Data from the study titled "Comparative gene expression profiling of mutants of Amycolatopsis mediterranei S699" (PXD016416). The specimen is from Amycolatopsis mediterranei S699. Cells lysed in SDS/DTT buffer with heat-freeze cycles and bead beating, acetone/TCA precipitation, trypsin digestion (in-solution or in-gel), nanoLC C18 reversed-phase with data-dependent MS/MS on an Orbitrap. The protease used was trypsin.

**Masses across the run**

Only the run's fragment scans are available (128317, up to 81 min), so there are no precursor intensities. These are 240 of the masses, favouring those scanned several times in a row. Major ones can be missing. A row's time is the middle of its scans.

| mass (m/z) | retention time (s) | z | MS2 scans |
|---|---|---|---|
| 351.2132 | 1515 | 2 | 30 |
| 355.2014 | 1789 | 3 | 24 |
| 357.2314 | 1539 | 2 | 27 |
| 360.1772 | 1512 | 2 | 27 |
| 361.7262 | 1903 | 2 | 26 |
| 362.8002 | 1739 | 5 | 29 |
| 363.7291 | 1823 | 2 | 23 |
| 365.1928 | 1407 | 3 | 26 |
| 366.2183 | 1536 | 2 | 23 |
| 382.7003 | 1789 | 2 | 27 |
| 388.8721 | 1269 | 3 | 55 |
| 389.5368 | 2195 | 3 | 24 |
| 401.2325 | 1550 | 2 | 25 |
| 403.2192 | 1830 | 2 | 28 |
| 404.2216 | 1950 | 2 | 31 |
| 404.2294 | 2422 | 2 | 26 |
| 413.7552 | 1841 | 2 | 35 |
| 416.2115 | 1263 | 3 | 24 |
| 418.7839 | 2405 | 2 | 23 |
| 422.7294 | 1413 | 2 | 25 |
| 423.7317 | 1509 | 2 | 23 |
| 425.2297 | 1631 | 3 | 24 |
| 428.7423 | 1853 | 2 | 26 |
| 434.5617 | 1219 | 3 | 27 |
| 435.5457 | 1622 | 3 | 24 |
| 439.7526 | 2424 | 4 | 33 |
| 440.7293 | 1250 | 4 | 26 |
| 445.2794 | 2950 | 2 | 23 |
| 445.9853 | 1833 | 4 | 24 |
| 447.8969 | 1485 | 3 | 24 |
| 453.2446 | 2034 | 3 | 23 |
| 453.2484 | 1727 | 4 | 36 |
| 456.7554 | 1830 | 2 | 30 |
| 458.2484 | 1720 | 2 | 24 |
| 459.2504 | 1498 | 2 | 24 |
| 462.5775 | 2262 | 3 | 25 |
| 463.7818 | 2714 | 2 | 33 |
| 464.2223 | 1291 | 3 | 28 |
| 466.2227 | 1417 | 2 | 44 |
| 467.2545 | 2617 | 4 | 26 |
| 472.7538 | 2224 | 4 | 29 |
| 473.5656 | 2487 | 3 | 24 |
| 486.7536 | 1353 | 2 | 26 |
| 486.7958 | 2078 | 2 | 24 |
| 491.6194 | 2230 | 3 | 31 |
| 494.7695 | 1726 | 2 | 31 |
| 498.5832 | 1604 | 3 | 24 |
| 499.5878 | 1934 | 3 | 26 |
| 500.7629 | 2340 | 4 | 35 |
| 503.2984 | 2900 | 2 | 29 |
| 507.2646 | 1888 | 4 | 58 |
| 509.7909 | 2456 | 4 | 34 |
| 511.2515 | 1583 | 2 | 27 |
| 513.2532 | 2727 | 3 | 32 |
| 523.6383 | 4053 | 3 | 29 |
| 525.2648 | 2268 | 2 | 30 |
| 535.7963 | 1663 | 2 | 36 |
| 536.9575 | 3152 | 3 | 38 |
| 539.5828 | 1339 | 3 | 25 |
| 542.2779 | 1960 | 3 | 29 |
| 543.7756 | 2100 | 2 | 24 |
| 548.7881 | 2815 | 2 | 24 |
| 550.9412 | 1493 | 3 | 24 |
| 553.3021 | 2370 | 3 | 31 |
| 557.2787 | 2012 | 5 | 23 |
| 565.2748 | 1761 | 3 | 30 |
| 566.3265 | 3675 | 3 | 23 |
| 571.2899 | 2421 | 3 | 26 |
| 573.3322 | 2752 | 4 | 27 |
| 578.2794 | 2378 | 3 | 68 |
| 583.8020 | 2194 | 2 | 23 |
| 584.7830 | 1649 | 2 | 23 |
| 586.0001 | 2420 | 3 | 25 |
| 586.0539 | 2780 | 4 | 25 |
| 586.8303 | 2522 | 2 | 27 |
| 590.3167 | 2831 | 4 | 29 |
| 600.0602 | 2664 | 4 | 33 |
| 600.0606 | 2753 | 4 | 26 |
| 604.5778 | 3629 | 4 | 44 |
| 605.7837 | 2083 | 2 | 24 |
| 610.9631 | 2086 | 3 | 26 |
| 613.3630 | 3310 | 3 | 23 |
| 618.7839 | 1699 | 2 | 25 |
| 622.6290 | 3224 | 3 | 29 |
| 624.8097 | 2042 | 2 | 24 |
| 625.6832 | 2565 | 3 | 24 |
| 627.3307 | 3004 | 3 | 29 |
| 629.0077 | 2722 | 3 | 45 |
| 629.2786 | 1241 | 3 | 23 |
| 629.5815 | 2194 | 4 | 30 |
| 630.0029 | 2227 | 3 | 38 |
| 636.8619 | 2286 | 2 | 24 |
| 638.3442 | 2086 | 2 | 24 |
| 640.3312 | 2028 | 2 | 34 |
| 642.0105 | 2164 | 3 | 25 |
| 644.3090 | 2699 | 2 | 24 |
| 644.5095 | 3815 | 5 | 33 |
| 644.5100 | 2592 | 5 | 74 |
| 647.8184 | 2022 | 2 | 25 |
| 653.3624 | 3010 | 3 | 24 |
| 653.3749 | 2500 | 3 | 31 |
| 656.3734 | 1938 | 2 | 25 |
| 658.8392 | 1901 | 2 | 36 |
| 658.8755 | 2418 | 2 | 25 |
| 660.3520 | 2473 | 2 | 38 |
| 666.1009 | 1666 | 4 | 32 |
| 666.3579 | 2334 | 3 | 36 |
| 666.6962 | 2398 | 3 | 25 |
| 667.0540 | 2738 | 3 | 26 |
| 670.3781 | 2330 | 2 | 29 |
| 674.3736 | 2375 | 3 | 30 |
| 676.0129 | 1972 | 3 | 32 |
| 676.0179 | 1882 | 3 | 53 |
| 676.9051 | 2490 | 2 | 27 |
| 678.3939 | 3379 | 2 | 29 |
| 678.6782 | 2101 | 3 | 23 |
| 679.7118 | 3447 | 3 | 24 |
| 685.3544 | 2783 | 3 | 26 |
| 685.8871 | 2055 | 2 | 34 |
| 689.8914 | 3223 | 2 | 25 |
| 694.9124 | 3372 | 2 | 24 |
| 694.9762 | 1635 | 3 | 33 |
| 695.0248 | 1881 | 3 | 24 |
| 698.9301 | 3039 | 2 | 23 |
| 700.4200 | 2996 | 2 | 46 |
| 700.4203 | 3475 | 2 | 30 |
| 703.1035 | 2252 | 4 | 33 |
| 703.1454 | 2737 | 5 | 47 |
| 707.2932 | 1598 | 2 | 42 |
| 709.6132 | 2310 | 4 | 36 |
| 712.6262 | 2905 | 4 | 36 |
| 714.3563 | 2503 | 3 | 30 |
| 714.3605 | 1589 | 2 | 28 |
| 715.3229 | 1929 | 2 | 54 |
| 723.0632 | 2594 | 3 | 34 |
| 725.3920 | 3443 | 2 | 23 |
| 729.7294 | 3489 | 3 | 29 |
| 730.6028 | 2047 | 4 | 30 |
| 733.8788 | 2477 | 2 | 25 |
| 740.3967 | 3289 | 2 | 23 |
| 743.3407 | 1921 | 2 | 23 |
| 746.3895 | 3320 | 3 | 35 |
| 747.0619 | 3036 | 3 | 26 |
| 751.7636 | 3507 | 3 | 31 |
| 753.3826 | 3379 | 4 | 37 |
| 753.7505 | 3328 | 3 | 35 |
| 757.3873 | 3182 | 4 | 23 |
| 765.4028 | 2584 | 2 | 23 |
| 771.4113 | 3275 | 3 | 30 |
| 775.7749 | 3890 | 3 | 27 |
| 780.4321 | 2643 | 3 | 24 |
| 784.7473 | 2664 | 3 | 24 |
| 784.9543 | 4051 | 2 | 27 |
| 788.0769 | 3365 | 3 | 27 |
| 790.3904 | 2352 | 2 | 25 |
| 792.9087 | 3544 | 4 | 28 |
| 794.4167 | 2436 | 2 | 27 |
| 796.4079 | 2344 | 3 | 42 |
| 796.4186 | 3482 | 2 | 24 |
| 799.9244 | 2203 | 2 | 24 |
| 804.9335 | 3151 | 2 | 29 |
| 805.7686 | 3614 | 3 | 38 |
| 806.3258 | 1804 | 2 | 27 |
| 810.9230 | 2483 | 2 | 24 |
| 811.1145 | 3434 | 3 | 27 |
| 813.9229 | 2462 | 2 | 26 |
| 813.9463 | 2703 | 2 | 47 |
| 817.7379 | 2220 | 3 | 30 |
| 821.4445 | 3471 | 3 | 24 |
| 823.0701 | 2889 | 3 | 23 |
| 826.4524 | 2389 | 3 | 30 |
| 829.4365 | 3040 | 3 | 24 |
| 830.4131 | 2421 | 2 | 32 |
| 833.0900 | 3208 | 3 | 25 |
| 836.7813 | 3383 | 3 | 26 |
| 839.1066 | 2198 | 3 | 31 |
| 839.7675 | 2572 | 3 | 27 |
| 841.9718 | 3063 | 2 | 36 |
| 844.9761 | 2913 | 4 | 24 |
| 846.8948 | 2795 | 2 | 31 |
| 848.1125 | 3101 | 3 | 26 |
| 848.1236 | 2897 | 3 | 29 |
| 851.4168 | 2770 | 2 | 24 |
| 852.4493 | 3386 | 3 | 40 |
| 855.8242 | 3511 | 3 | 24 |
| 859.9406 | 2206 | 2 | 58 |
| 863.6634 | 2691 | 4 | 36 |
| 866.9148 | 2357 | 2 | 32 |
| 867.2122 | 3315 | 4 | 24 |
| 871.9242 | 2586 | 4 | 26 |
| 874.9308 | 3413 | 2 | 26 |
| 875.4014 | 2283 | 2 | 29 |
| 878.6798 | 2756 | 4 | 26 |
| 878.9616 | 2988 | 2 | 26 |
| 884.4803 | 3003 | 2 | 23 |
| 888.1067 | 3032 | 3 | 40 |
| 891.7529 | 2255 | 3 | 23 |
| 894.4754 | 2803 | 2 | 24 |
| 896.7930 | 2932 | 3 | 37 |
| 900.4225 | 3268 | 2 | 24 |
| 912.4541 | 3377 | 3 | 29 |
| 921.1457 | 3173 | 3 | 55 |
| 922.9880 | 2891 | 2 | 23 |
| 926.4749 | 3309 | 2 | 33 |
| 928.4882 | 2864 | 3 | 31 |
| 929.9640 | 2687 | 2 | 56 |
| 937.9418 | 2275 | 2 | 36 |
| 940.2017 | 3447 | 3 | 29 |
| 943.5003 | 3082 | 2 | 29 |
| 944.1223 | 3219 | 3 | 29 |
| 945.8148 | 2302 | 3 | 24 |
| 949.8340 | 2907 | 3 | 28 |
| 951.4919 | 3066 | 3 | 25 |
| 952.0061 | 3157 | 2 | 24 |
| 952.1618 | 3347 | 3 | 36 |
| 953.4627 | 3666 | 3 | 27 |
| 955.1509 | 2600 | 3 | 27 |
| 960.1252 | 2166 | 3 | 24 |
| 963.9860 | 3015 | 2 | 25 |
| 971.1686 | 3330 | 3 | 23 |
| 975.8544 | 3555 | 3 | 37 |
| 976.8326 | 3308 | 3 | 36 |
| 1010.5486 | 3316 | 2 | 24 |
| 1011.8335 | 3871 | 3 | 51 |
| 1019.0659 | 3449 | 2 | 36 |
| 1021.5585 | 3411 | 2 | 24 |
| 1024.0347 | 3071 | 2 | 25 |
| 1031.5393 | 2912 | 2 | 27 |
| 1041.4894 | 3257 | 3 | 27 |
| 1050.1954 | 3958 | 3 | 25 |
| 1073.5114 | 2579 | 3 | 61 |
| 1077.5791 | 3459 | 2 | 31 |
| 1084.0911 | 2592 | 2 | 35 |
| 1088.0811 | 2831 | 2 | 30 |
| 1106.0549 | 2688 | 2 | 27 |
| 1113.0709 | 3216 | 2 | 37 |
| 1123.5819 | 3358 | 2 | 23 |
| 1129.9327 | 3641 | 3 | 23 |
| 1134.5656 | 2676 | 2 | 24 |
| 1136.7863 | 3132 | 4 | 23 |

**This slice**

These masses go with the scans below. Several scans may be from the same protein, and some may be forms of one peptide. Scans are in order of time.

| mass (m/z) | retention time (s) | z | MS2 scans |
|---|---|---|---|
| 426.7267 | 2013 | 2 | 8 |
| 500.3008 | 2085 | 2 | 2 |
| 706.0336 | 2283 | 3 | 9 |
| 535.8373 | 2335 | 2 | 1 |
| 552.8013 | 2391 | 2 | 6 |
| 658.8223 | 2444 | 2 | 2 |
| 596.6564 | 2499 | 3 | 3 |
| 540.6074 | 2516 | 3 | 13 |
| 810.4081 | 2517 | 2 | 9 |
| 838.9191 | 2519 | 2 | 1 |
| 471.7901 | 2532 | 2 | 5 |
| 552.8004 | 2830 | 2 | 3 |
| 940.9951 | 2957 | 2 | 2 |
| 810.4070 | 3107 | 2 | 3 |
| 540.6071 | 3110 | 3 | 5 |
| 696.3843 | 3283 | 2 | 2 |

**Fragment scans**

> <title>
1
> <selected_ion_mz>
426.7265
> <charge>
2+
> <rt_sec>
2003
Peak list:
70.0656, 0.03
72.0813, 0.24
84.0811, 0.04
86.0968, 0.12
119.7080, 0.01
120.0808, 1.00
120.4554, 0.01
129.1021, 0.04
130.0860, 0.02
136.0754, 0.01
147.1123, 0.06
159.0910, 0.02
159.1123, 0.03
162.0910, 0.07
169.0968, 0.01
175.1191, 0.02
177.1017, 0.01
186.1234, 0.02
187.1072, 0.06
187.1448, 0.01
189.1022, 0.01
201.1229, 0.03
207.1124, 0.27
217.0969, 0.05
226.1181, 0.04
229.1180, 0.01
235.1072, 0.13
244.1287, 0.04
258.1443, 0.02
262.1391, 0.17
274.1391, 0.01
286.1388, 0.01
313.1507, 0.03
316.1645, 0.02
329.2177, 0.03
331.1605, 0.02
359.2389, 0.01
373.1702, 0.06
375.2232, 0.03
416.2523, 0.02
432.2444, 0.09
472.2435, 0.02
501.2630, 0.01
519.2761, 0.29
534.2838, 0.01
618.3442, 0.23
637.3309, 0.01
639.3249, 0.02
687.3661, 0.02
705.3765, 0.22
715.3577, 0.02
Possible peptides:
1) FSVSGIDK | 99%
From: Large ribosomal subunit protein uL6 (rplF, A0A9R0NRB1)
Identified fragments: 72.0813 = imm(V) | 84.0811 = imm(K-NH3) | 86.0968 = imm(L/I) | 120.0808 = imm(F) | 129.1021 = y1-H2O | 130.0860 = y1-NH3 | 147.1123 = y1 | 159.1123 = int SV-CO | 169.0968 = int SV-H2O | 187.1072 = int SV | 201.1229 = int ID-CO | 207.1124 = a2 | 217.0969 = b2-H2O | 229.1180 = int ID | 235.1072 = b2 | 244.1287 = y2-H2O | 258.1443 = int SGI | 262.1391 = y2 | 274.1391 = int SVS | 286.1388 = int GID | 316.1645 = b3-H2O | 331.1605 = int SVSG | 373.1702 = int SGID | 375.2232 = y3 | 432.2444 = y4 | 501.2630 = y5-H2O | 519.2761 = y5 | 618.3442 = y6 | 687.3661 = y7-H2O | 705.3765 = y7

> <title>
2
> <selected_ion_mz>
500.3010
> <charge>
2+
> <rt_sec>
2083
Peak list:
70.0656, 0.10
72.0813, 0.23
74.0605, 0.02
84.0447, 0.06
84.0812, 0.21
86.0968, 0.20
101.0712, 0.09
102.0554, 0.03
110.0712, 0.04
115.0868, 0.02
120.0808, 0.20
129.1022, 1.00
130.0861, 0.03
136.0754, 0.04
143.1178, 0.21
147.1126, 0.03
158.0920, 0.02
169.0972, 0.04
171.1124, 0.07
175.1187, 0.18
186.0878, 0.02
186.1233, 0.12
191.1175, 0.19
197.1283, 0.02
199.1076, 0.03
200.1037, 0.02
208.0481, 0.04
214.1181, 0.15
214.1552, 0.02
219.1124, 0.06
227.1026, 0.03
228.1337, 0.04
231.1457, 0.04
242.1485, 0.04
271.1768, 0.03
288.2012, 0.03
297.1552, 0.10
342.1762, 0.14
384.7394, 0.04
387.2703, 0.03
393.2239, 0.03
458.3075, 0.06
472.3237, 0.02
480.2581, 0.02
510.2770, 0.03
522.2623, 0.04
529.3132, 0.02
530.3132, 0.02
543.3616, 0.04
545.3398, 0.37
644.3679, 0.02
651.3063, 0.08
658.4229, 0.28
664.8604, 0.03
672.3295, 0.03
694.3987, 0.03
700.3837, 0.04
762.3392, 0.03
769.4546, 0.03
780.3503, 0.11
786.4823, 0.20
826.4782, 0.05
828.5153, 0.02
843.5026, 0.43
Possible peptides:
1) (+57.02)-VGQISAVIR | 85%
From: Large ribosomal subunit protein uL6 (rplF, A0A9R0NRB1)
Identified fragments: 72.0813 = imm(V) | 84.0447 = imm(Q-NH3) | 86.0968 = imm(L/I) | 101.0712 = imm(Q) | 129.1022 = a1 | 143.1178 = int AV-CO | 158.0920 = y1-NH3 | 171.1124 = int AV | 175.1187 = y1 | 186.0878 = int GQ | 186.1233 = a2 | 214.1181 = b2 | 214.1552 = int QI-CO | 242.1485 = int QI | 271.1768 = y2-NH3 | 288.2012 = y2 | 342.1762 = b3 | 384.7394 = y7-H2O^2 | 387.2703 = y3 | 458.3075 = y4 | 545.3398 = y5 | 658.4229 = y6 | 769.4546 = y7-NH3 | 786.4823 = y7 | 826.4782 = y8-NH3 | 843.5026 = y8

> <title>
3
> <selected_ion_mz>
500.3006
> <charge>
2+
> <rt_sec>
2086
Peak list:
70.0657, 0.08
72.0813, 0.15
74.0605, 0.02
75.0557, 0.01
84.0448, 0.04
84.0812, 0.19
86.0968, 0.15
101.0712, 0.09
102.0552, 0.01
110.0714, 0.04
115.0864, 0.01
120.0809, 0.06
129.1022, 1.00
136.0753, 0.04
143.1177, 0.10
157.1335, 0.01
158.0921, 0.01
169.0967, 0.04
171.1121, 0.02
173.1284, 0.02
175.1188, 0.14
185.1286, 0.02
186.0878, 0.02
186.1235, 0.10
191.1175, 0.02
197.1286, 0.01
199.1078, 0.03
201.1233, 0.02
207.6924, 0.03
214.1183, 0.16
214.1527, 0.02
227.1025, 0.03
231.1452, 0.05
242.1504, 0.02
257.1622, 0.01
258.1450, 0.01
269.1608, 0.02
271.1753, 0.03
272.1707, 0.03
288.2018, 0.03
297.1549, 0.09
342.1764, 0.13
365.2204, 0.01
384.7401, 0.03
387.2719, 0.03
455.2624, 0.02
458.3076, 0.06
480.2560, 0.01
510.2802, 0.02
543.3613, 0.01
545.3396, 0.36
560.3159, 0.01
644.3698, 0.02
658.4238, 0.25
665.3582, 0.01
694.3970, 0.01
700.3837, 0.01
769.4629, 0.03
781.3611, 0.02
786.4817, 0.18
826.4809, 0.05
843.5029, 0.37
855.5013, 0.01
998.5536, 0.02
Same precursor as scan 2 and at about the same time. The peaks in common include that scan's y1, y2, y3, y4, y5, y6, y7 and y8.
Possible peptides:
1) (+57.02)-VGQISAVIR | 85%
From: Large ribosomal subunit protein uL6 (rplF, A0A9R0NRB1)
Identified fragments: 72.0813 = imm(V) | 84.0448 = imm(Q-NH3) | 86.0968 = imm(L/I) | 101.0712 = imm(Q) | 129.1022 = a1 | 143.1177 = int AV-CO | 158.0921 = y1-NH3 | 171.1121 = int AV | 173.1284 = int IS-CO | 175.1188 = y1 | 186.0878 = int GQ | 186.1235 = a2 | 201.1233 = int IS | 214.1183 = b2 | 214.1527 = int QI-CO | 242.1504 = int QI | 258.1450 = int SAV | 271.1753 = y2-NH3 | 288.2018 = y2 | 342.1764 = b3 | 384.7401 = y7-H2O^2 | 387.2719 = y3 | 455.2624 = b4 | 458.3076 = y4 | 545.3396 = y5 | 658.4238 = y6 | 769.4629 = y7-NH3 | 786.4817 = y7 | 826.4809 = y8-NH3 | 843.5029 = y8

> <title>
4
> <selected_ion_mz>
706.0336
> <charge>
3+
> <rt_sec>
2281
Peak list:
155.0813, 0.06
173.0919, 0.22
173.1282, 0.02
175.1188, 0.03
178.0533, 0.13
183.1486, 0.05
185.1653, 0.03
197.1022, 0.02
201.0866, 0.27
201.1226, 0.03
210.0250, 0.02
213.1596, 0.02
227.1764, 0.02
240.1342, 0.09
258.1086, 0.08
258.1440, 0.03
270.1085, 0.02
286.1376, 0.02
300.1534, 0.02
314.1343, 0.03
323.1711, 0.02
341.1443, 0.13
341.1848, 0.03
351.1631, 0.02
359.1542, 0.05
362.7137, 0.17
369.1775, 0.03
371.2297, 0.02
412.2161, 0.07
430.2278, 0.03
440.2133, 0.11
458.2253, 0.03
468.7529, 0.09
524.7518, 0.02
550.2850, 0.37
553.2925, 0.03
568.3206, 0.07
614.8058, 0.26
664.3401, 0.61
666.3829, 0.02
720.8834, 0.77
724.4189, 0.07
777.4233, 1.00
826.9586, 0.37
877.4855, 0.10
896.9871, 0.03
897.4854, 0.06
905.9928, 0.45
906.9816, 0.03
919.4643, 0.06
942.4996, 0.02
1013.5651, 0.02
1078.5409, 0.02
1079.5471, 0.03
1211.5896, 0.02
Possible peptides: unknown

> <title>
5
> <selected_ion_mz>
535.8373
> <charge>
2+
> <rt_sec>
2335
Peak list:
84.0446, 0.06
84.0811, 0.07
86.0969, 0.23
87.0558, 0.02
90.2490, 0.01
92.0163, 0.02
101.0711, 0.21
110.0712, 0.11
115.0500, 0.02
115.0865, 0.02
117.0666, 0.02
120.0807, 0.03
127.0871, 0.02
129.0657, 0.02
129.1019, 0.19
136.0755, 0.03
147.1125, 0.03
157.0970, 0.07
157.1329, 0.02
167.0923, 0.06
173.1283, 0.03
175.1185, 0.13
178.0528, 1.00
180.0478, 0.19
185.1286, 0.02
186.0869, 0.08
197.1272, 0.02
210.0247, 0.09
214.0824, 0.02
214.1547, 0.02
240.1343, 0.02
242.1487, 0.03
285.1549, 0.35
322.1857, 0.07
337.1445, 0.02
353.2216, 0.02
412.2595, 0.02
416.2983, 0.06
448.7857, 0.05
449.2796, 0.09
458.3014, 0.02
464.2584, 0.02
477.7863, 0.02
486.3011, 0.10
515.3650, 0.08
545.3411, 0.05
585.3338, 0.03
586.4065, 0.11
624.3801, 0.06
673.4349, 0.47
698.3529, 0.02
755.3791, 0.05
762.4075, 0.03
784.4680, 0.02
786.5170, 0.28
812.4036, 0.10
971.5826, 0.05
Possible peptides:
1) VGQISAVIRK | 99%
From: Large ribosomal subunit protein uL6 (rplF, A0A9R0NRB1)
Identified fragments: 84.0446 = imm(Q-NH3) | 84.0811 = imm(K-NH3) | 86.0969 = imm(L/I) | 101.0711 = imm(Q) | 129.1019 = a2 | 147.1125 = y1 | 157.0970 = b2 | 186.0869 = int GQ | 214.1547 = int QI-CO | 242.1487 = int QI | 285.1549 = b3 | 416.2983 = y3 | 448.7857 = y8-H2O^2 | 449.2796 = y8-NH3^2 | 477.7863 = y9-NH3^2 | 486.3011 = y9^2 | 515.3650 = y4 | 586.4065 = y5 | 673.4349 = y6 | 786.5170 = y7

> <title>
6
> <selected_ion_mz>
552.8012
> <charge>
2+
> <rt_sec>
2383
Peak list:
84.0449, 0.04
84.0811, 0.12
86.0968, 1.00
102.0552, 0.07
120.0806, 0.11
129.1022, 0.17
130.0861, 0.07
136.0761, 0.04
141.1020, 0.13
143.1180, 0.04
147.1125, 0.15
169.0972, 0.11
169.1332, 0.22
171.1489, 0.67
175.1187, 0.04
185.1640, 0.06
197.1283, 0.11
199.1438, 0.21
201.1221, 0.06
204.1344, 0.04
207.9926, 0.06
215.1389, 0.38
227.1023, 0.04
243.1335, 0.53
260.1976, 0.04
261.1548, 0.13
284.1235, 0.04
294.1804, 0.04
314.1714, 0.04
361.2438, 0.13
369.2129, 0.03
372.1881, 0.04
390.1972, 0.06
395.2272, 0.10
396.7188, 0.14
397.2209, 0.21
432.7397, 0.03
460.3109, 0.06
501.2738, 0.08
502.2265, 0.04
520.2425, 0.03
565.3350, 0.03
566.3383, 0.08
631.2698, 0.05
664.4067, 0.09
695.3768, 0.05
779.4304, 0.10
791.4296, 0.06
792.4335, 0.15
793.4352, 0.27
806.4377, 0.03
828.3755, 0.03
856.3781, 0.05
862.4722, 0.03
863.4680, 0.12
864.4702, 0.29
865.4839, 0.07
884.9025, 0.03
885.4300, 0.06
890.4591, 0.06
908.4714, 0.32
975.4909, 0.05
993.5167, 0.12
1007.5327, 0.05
Possible peptides:
1) IEAPEGITFK | 99%
From: Large ribosomal subunit protein uL6 (rplF, A0A9R0NRB1)
Identified fragments: 84.0449 = imm(E-H2O) | 84.0811 = imm(K-NH3) | 86.0968 = imm(L/I) | 102.0552 = imm(E) | 120.0806 = imm(F) | 129.1022 = y1-H2O | 130.0861 = y1-NH3 | 147.1125 = y1 | 215.1389 = a2 | 243.1335 = b2 | 284.1235 = int PEG | 294.1804 = y2 | 314.1714 = b3 | 395.2272 = y3 | 565.3350 = y5 | 791.4296 = y7 | 862.4722 = y8

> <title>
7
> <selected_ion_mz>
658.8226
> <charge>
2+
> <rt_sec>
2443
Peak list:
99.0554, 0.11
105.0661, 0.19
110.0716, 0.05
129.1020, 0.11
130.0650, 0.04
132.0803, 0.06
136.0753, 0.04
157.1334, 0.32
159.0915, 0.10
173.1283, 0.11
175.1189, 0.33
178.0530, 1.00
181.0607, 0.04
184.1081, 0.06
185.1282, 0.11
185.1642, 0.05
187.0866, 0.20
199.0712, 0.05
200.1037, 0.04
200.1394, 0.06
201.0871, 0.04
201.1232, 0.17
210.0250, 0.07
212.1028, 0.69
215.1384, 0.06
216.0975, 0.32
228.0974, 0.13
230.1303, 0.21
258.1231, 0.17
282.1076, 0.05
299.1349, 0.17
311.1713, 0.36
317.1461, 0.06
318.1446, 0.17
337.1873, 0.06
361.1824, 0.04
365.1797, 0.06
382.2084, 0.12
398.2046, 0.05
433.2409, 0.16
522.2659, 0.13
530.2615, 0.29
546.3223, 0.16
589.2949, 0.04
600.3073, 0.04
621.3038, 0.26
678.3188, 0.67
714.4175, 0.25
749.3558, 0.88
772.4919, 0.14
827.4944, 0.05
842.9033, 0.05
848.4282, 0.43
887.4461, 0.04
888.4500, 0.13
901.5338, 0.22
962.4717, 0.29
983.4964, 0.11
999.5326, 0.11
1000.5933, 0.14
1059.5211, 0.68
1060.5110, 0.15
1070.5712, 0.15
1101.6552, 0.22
Possible peptides:
1) AWPNVAGPYADR | 99%
From: Pyrimidine reductase (RAM_37745, A0A9R0UCM0)
Identified fragments: 136.0753 = imm(Y) | 159.0915 = imm(W) | 175.1189 = y1 | 230.1303 = a2 | 258.1231 = b2 | 311.1713 = int PNV | 318.1446 = int GPY | 361.1824 = y3 | 382.2084 = int PNVA | 530.2615 = y10^2 | 621.3038 = y5 | 678.3188 = y6 | 749.3558 = y7 | 848.4282 = y8 | 962.4717 = y9 | 1059.5211 = y10
Probably co-isolated: SQTVEIIISQAK (2+, m/z 658.87): 216.0975 = b2 | 317.1461 = b3 | 433.2409 = y4 | 546.3223 = y5 | 772.4919 = y7 | 901.5338 = y8 | 1101.6552 = y10

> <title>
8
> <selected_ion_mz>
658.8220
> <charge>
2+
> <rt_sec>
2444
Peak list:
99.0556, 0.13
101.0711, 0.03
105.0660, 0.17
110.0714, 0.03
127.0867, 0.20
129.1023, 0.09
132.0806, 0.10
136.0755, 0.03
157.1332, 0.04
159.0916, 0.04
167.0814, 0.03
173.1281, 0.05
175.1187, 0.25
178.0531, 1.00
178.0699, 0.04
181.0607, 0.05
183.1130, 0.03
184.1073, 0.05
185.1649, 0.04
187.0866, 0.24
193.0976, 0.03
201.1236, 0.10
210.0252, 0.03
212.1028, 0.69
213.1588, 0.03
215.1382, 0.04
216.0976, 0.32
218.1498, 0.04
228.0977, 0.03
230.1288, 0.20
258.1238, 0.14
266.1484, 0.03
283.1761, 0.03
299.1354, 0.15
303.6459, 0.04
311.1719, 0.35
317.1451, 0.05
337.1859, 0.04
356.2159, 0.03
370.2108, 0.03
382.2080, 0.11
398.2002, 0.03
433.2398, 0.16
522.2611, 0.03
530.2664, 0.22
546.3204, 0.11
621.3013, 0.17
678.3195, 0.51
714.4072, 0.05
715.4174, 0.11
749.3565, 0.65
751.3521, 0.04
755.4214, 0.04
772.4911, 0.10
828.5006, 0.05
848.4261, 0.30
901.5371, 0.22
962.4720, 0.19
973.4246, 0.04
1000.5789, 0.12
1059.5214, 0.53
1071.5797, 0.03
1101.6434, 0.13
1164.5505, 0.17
Same precursor as scan 7 and at about the same time. Recurring here: that scan's y1, y5, y6, y7, y8, y9, y10 and y10^2.
Possible peptides:
1) AWPNVAGPYADR | 99%
From: Pyrimidine reductase (RAM_37745, A0A9R0UCM0)
Identified fragments: 136.0755 = imm(Y) | 159.0916 = imm(W) | 175.1187 = y1 | 230.1288 = a2 | 258.1238 = b2 | 311.1719 = int PNV | 382.2080 = int PNVA | 530.2664 = y10^2 | 621.3013 = y5 | 678.3195 = y6 | 749.3565 = y7 | 848.4261 = y8 | 962.4720 = y9 | 1059.5214 = y10
Probably co-isolated: SQTVEIIISQAK (2+, m/z 658.87): 216.0976 = b2 | 218.1498 = y2 | 317.1451 = b3 | 433.2398 = y4 | 546.3204 = y5 | 772.4911 = y7 | 901.5371 = y8

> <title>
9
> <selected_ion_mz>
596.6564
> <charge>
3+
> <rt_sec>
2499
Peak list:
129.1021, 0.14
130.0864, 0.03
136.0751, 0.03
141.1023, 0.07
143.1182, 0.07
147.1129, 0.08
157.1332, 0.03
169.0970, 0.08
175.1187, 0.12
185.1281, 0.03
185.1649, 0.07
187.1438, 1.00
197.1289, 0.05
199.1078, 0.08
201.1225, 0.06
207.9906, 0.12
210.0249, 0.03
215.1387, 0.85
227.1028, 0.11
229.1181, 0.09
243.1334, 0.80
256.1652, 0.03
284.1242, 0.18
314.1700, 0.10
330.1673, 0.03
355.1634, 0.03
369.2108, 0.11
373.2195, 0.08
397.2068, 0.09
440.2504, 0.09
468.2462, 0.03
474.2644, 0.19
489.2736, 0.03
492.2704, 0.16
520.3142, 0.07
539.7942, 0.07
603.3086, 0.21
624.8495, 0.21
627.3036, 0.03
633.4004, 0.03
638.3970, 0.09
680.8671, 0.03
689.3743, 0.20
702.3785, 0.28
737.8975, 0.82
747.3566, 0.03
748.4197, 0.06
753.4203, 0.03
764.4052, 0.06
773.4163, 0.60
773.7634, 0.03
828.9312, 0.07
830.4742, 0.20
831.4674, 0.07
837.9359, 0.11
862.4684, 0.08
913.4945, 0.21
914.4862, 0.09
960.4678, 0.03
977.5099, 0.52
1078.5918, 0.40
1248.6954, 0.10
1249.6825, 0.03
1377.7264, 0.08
Compared with scan 6, this peptide measures about 683.36 Da heavier. Recurring here: that scan's b2 and b3. Moved by the same mass: that scan's y1 to 830.4742 (y7 here), y3 to 1078.5918 (y9 here), y5 to 1248.6954 (y11 here).
Possible peptides:
1) IEAPEGITFKVETPTR | 99%
From: Large ribosomal subunit protein uL6 (rplF, A0A9R0NRB1)
Identified fragments: 141.1023 = int AP-CO | 169.0970 = int AP | 175.1187 = y1 | 199.1078 = int TP | 201.1225 = int VE-CO | 215.1387 = a2 | 227.1028 = int PE | 229.1181 = int VE | 243.1334 = b2 | 284.1242 = int PEG | 314.1700 = b3 | 330.1673 = int VET | 355.1634 = int APEG | 373.2195 = y3 | 397.2068 = int PEGI | 474.2644 = y4 | 489.2736 = y8^2 | 492.2704 = y13^3 | 539.7942 = y9^2 | 603.3086 = y5 | 624.8495 = y11^2 | 689.3743 = y12^2 | 702.3785 = y6 | 737.8975 = y13^2 | 764.4052 = y14-H2O^2 | 773.4163 = y14^2 | 828.9312 = y15-H2O^2 | 830.4742 = y7 | 837.9359 = y15^2 | 1078.5918 = y9 | 1248.6954 = y11 | 1377.7264 = y12

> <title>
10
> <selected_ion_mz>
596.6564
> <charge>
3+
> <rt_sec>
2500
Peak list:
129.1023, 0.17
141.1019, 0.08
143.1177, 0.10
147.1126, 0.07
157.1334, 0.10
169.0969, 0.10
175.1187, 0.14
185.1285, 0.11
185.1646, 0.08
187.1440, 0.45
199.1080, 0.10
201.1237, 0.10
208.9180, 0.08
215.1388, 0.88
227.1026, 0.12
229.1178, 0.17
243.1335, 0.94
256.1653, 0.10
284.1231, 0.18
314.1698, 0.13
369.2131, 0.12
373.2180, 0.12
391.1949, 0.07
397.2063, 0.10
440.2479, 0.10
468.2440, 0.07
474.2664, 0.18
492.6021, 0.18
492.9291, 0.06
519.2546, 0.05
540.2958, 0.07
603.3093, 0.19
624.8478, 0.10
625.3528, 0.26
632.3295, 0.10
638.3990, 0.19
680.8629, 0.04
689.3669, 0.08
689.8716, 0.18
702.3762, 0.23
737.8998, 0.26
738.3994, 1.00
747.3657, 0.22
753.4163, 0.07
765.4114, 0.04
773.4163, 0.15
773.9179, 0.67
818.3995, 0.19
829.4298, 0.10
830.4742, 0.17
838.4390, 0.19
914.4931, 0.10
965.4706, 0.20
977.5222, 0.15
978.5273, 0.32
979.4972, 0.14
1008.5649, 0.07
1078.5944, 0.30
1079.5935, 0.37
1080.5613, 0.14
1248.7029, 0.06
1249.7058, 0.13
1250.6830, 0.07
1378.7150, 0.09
Same precursor as scan 9 and at about the same time. Recurring here: scan 9's y6, y7, y9, y11, y11^2, y12^2, y13^2 and y14^2.
Possible peptides:
1) IEAPEGITFKVETPTR | 99%
From: Large ribosomal subunit protein uL6 (rplF, A0A9R0NRB1)
Identified fragments: 175.1187 = y1 | 215.1388 = a2 | 243.1335 = b2 | 284.1231 = int PEG | 314.1698 = b3 | 373.2180 = y3 | 397.2063 = int PEGI | 474.2664 = y4 | 603.3093 = y5 | 624.8478 = y11^2 | 680.8629 = y12-NH3^2 | 689.3669 = y12^2 | 702.3762 = y6 | 737.8998 = y13^2 | 773.4163 = y14^2 | 829.4298 = y15-NH3^2 | 830.4742 = y7 | 1078.5944 = y9 | 1079.5935 = y9+i | 1248.7029 = y11

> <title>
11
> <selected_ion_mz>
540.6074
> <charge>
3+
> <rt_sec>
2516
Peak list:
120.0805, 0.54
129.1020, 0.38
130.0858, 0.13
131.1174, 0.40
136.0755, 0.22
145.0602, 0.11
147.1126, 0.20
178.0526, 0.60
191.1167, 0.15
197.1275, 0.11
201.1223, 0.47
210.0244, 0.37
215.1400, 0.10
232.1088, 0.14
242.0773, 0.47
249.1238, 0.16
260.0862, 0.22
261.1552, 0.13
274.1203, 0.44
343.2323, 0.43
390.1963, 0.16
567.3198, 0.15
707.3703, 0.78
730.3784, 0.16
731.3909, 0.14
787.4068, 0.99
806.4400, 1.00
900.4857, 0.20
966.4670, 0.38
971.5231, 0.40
Possible peptides:
1) GSDLEFALGYSHPVK | 99%
From: Large ribosomal subunit protein uL6 (rplF, A0A9R0NRB1)
Identified fragments: 120.0805 = imm(F) | 129.1020 = y1-H2O | 130.0858 = y1-NH3 | 136.0755 = imm(Y) | 145.0602 = b2 | 147.1126 = y1 | 197.1275 = int PV | 242.0773 = b3-H2O | 260.0862 = b3 | 343.2323 = y3 | 567.3198 = y5 | 730.3784 = y6 | 787.4068 = y7 | 900.4857 = y8 | 971.5231 = y9

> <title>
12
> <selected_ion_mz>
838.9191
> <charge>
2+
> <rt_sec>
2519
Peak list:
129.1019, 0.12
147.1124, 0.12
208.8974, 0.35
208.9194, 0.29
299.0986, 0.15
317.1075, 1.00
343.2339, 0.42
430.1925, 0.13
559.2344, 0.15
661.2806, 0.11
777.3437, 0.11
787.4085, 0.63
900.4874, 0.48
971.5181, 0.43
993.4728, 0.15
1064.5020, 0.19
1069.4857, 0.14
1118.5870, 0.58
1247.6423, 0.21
Relative to scan 11, the neutral mass is about 57.02 Da heavier. Shared peaks include scan 11's y1, y3, y7, y8 and y9. Moved by the same mass: scan 11's b3 to 317.1075.
Possible peptides:
1) (+57.02)-GSDLEFALGYSHPVK | 55%
2) GSD(+57.02)LEFALGYSHPVK | 20%
These differ only in where the modification sits.
From: Large ribosomal subunit protein uL6 (rplF, A0A9R0NRB1), if the peptide is right
Identified fragments for the leading candidate: 129.1019 = y1-H2O | 147.1124 = y1 | 299.0986 = b3-H2O | 317.1075 = b3 | 343.2339 = y3 | 430.1925 = b4 | 559.2344 = b5 | 777.3437 = b7 | 787.4085 = y7 | 900.4874 = y8 | 971.5181 = y9 | 1118.5870 = y10 | 1247.6423 = y11

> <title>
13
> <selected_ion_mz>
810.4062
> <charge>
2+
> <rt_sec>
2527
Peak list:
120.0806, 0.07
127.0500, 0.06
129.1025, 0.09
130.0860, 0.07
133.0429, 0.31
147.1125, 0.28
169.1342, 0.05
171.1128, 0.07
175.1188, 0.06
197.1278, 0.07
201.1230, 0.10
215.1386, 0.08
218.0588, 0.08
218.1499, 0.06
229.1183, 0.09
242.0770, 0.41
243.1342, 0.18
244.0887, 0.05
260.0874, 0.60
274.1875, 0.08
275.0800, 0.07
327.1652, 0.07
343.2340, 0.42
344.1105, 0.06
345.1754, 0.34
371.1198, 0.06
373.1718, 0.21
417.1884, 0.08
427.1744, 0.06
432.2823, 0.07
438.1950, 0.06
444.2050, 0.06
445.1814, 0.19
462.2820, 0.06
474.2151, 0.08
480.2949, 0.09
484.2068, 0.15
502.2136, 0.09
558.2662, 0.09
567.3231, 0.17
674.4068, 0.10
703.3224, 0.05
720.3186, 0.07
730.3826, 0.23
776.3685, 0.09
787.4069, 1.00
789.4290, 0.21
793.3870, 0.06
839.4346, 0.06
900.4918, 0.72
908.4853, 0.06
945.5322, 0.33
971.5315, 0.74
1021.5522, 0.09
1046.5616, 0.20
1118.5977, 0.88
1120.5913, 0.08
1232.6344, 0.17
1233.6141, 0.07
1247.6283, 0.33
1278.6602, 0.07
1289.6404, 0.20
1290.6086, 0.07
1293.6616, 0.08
The same neutral mass as scan 11, in a different charge state and at about the same time. The peaks in common include that scan's b3, y1, y3, y5, y6, y7, y8 and y9.
Possible peptides:
1) GSDLEFALGYSHPVK | 99%
From: Large ribosomal subunit protein uL6 (rplF, A0A9R0NRB1)
Identified fragments: 120.0806 = imm(F) | 127.0500 = b2-H2O | 129.1025 = y1-H2O | 130.0860 = y1-NH3 | 147.1125 = y1 | 169.1342 = int PV-CO | 171.1128 = int LG | 197.1278 = int PV | 201.1230 = int DL-CO | 215.1386 = int LE-CO | 229.1183 = int DL | 242.0770 = b3-H2O | 243.1342 = int LE | 260.0874 = b3 | 343.2340 = y3 | 345.1754 = a4 | 373.1718 = b4 | 445.1814 = int GYSH | 462.2820 = y4-H2O | 474.2151 = a5 | 480.2949 = y4 | 484.2068 = b5-H2O | 502.2136 = b5 | 567.3231 = y5 | 720.3186 = b7 | 730.3826 = y6 | 787.4069 = y7 | 900.4918 = y8 | 971.5315 = y9 | 1118.5977 = y10 | 1247.6283 = y11

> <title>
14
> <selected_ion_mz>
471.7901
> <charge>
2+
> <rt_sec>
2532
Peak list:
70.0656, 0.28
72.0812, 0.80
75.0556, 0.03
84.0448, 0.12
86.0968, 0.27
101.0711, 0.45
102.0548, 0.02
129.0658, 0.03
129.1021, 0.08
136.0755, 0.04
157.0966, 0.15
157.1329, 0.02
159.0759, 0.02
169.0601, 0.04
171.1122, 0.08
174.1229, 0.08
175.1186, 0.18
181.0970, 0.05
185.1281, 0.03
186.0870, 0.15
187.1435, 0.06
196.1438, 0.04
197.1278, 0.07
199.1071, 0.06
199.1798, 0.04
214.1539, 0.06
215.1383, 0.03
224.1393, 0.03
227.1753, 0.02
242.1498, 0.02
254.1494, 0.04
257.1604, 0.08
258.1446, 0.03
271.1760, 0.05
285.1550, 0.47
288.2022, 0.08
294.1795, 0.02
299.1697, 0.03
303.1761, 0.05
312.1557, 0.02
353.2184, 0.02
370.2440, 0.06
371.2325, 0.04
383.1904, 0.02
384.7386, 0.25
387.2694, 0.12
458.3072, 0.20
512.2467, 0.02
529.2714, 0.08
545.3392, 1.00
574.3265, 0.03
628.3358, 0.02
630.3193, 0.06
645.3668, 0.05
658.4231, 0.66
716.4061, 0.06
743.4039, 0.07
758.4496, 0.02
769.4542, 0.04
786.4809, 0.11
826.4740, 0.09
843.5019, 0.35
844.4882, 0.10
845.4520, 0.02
Relative to scan 3, the neutral mass is about 57.02 Da lighter. Shared peaks include scan 3's y1, y2, y3, y4, y5, y6, y7 and y8. Moved by the same mass: that scan's b2 to 157.0966, b3 to 285.1550.
Possible peptides:
1) VGQISAVIR | 99%
From: Large ribosomal subunit protein uL6 (rplF, A0A9R0NRB1)
Identified fragments: 72.0812 = imm(V) | 84.0448 = imm(Q-NH3) | 86.0968 = imm(L/I) | 101.0711 = imm(Q) | 129.1021 = a2 | 157.0966 = b2 | 159.0759 = int SA | 171.1122 = int AV | 175.1186 = y1 | 186.0870 = int GQ | 214.1539 = int QI-CO | 242.1498 = int QI | 257.1604 = a3 | 258.1446 = int SAV | 271.1760 = y2-NH3 | 285.1550 = b3 | 288.2022 = y2 | 299.1697 = int GQI | 370.2440 = y3-NH3 | 384.7386 = y7-H2O^2 | 387.2694 = y3 | 458.3072 = y4 | 545.3392 = y5 | 658.4231 = y6 | 769.4542 = y7-NH3 | 786.4809 = y7 | 826.4740 = y8-NH3 | 843.5019 = y8

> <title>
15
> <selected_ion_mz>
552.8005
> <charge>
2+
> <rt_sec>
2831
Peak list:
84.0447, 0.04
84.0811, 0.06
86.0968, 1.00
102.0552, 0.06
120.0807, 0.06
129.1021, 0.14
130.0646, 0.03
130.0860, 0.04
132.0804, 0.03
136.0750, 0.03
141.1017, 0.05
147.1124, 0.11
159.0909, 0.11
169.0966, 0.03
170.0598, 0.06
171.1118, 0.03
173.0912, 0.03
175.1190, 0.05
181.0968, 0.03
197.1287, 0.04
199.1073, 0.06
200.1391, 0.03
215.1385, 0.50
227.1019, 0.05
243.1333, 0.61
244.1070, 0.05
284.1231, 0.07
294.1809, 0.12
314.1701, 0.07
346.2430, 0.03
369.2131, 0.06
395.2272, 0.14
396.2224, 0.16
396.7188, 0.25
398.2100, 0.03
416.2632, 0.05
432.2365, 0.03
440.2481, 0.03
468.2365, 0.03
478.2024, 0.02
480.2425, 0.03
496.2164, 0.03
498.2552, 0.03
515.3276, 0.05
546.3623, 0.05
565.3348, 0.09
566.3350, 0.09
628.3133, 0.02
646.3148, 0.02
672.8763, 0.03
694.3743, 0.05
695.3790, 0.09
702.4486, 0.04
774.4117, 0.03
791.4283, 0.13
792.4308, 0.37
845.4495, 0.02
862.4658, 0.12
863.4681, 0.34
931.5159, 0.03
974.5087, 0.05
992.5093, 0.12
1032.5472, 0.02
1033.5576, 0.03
The same precursor as scan 6, but 7 min later. Recurring here: scan 6's b2, b3, y1, y2, y3, y5, y7 and y8.
Possible peptides:
1) IEAPEGITFK | 99%
From: Large ribosomal subunit protein uL6 (rplF, A0A9R0NRB1)
Identified fragments: 84.0447 = imm(E-H2O) | 84.0811 = imm(K-NH3) | 86.0968 = imm(L/I) | 102.0552 = imm(E) | 120.0807 = imm(F) | 129.1021 = y1-H2O | 130.0860 = y1-NH3 | 141.1017 = int AP-CO | 147.1124 = y1 | 169.0966 = int AP | 171.1118 = int GI | 199.1073 = int PE-CO | 215.1385 = a2 | 227.1019 = int PE | 243.1333 = b2 | 284.1231 = int PEG | 294.1809 = y2 | 314.1701 = b3 | 395.2272 = y3 | 498.2552 = int PEGIT | 565.3348 = y5 | 694.3743 = y6 | 791.4283 = y7 | 862.4658 = y8

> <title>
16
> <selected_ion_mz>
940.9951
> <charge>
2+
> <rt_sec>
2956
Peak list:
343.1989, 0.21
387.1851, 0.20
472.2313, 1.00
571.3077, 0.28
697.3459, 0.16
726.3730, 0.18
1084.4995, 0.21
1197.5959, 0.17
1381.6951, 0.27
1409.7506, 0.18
Possible peptides:
1) LDTGIAILSYHPQPPATS | 90%
From: Pyrimidine reductase (RAM_37745, A0A9R0UCM0)
Identified fragments: 387.1851 = b4 | 472.2313 = y5 | 571.3077 = b6 | 697.3459 = y7 | 1084.4995 = y10 | 1197.5959 = y11 | 1381.6951 = y13 | 1409.7506 = b13

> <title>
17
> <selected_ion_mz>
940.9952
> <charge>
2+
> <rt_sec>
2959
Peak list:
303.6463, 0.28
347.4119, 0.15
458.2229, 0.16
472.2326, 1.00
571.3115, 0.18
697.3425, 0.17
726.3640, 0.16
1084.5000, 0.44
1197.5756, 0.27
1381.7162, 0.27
Same precursor as scan 16 and at about the same time. The peaks in common include scan 16's b6, y5, y7, y10, y11 and y13.
Possible peptides:
1) LDTGIAILSYHPQPPATS | 90%
From: Pyrimidine reductase (RAM_37745, A0A9R0UCM0)
Identified fragments: 472.2326 = y5 | 571.3115 = b6 | 697.3425 = y7 | 1084.5000 = y10 | 1197.5756 = y11 | 1381.7162 = y13

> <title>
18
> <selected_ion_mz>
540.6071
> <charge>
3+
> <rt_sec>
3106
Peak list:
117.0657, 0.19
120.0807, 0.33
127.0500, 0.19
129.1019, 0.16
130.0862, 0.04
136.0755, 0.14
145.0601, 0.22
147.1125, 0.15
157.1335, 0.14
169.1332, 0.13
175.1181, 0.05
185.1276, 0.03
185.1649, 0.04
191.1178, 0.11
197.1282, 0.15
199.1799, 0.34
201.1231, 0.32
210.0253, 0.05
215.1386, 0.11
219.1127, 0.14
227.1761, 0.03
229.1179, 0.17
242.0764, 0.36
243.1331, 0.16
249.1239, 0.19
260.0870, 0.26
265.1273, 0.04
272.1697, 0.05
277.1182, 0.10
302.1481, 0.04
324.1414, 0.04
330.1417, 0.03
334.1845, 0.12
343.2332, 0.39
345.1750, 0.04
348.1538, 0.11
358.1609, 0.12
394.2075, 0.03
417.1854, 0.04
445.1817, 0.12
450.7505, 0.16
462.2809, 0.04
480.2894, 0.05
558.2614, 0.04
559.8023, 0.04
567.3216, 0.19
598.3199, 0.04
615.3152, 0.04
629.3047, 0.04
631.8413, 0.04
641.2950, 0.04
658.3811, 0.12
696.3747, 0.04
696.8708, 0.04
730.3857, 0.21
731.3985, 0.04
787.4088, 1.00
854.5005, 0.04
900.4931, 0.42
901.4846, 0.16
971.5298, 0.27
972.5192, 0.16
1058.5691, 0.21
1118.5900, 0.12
Same precursor as scan 11, but 10 min later. The peaks in common include scan 11's b3, y1, y3, y5, y6, y7, y8 and y9.
Possible peptides:
1) GSDLEFALGYSHPVK | 99%
From: Large ribosomal subunit protein uL6 (rplF, A0A9R0NRB1)
Identified fragments: 117.0657 = a2 | 120.0807 = imm(F) | 127.0500 = b2-H2O | 129.1019 = y1-H2O | 130.0862 = y1-NH3 | 136.0755 = imm(Y) | 145.0601 = b2 | 147.1125 = y1 | 157.1335 = int AL-CO | 169.1332 = int PV-CO | 185.1276 = int AL | 191.1178 = int FA-CO | 197.1282 = int PV | 201.1231 = int DL-CO | 215.1386 = int LE-CO | 219.1127 = int FA | 229.1179 = int DL | 242.0764 = b3-H2O | 243.1331 = int LE | 249.1239 = int EF-CO | 260.0870 = b3 | 277.1182 = int EF | 330.1417 = int EFA-H2O | 334.1845 = int HPV | 343.2332 = y3 | 348.1538 = int EFA | 358.1609 = int DLE | 394.2075 = y7^2 | 445.1817 = int GYSH | 450.7505 = y8^2 | 462.2809 = y4-H2O | 480.2894 = y4 | 559.8023 = y10^2 | 567.3216 = y5 | 615.3152 = y11-H2O^2 | 730.3857 = y6 | 787.4088 = y7 | 900.4931 = y8 | 971.5298 = y9 | 1118.5900 = y10

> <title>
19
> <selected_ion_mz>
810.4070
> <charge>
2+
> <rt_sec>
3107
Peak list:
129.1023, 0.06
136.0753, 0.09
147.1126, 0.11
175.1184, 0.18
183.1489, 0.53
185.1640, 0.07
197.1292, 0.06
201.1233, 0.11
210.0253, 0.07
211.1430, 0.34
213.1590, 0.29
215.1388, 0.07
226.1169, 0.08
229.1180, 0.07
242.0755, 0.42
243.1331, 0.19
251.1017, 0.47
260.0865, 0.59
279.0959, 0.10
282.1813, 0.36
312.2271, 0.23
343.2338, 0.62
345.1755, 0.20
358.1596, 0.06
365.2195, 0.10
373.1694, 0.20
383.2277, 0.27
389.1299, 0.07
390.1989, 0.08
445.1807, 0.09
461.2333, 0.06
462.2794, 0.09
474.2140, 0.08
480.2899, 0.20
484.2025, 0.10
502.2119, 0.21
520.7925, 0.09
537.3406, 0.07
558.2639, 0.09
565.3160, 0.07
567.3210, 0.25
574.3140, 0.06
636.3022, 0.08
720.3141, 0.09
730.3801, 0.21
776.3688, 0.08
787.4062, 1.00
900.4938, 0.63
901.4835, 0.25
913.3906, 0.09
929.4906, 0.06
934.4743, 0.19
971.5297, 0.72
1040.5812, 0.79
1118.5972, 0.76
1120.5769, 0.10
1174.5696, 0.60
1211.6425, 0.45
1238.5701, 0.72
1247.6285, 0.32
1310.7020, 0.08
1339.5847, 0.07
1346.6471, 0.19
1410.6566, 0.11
The same neutral mass as scan 18, at another charge and at about the same time. The peaks in common include scan 18's y3, y4, y5, y6, y7, y8, y9 and y10.
Possible peptides:
1) GSDLEFALGYSHPVK | 99%
From: Large ribosomal subunit protein uL6 (rplF, A0A9R0NRB1)
Identified fragments: 129.1023 = y1-H2O | 136.0753 = imm(Y) | 147.1126 = y1 | 197.1292 = int PV | 201.1233 = int DL-CO | 215.1388 = int LE-CO | 229.1180 = int DL | 242.0755 = b3-H2O | 243.1331 = int LE | 251.1017 = int YS | 260.0865 = b3 | 343.2338 = y3 | 345.1755 = a4 | 358.1596 = int DLE | 373.1694 = b4 | 390.1989 = int LEF | 445.1807 = int GYSH | 462.2794 = y4-H2O | 474.2140 = a5 | 480.2899 = y4 | 484.2025 = b5-H2O | 502.2119 = b5 | 567.3210 = y5 | 720.3141 = b7 | 730.3801 = y6 | 787.4062 = y7 | 900.4938 = y8 | 971.5297 = y9 | 1118.5972 = y10 | 1247.6285 = y11
Probably co-isolated: PIATPEVYAEM(+15.99)LDR (2+, m/z 810.90): 175.1184 = y1 | 211.1430 = b2 | 282.1813 = b3 | 383.2277 = b4 | 1238.5701 = y10 | 1410.6566 = y12

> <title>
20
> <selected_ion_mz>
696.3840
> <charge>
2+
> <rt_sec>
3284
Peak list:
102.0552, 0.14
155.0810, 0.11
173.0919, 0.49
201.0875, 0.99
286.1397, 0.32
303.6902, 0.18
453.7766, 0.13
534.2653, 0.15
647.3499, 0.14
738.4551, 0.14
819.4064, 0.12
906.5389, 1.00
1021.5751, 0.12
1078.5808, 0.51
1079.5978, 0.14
Possible peptides:
1) AEIGDPAFFALLK | 90%
From: Aminopeptidase N (RAM_30745, A0A9R0UB91)
Identified fragments: 102.0552 = imm(E) | 173.0919 = a2 | 201.0875 = b2 | 286.1397 = int IGD | 453.7766 = y8^2 | 738.4551 = y6 | 906.5389 = y8 | 1021.5751 = y9 | 1078.5808 = y10

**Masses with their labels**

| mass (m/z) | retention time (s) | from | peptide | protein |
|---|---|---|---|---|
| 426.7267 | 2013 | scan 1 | FSVSGIDK | rplF |
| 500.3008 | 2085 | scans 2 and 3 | (+57.02)-VGQISAVIR | rplF |
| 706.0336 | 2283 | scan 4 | unlabelled | - |
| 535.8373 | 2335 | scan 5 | VGQISAVIRK | rplF |
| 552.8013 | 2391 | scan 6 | IEAPEGITFK | rplF |
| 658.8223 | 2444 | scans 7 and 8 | AWPNVAGPYADR | Pyrimidine reductase (A0A9R0UCM0) |
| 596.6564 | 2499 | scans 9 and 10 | IEAPEGITFKVETPTR | rplF |
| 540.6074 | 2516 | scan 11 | GSDLEFALGYSHPVK | rplF |
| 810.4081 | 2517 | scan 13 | GSDLEFALGYSHPVK | rplF |
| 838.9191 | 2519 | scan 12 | (+57.02)-GSDLEFALGYSHPVK (uncertain) | rplF, if the peptide is right |
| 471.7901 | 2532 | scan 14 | VGQISAVIR | rplF |
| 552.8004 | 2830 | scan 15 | IEAPEGITFK | rplF |
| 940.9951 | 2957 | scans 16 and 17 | LDTGIAILSYHPQPPATS | Pyrimidine reductase (A0A9R0UCM0) |
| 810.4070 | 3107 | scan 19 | GSDLEFALGYSHPVK | rplF |
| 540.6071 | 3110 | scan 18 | GSDLEFALGYSHPVK | rplF |
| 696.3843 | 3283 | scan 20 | AEIGDPAFFALLK | Aminopeptidase N (A0A9R0UB91) |

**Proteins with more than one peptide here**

- Scans 1, 2, 3, 5, 6, 9, 10, 11, 13, 14, 15, 18 and 19: 6 peptides of Large ribosomal subunit protein uL6 (rplF, A0A9R0NRB1). These scans cover residues 101-139 and 142-151 of its 179 residues. Scan 12 may belong here too.
- Scans 7, 8, 16 and 17: 2 peptides of Pyrimidine reductase (RAM_37745, A0A9R0UCM0). These scans cover residues 66-77 and 174-191 of its 191 residues.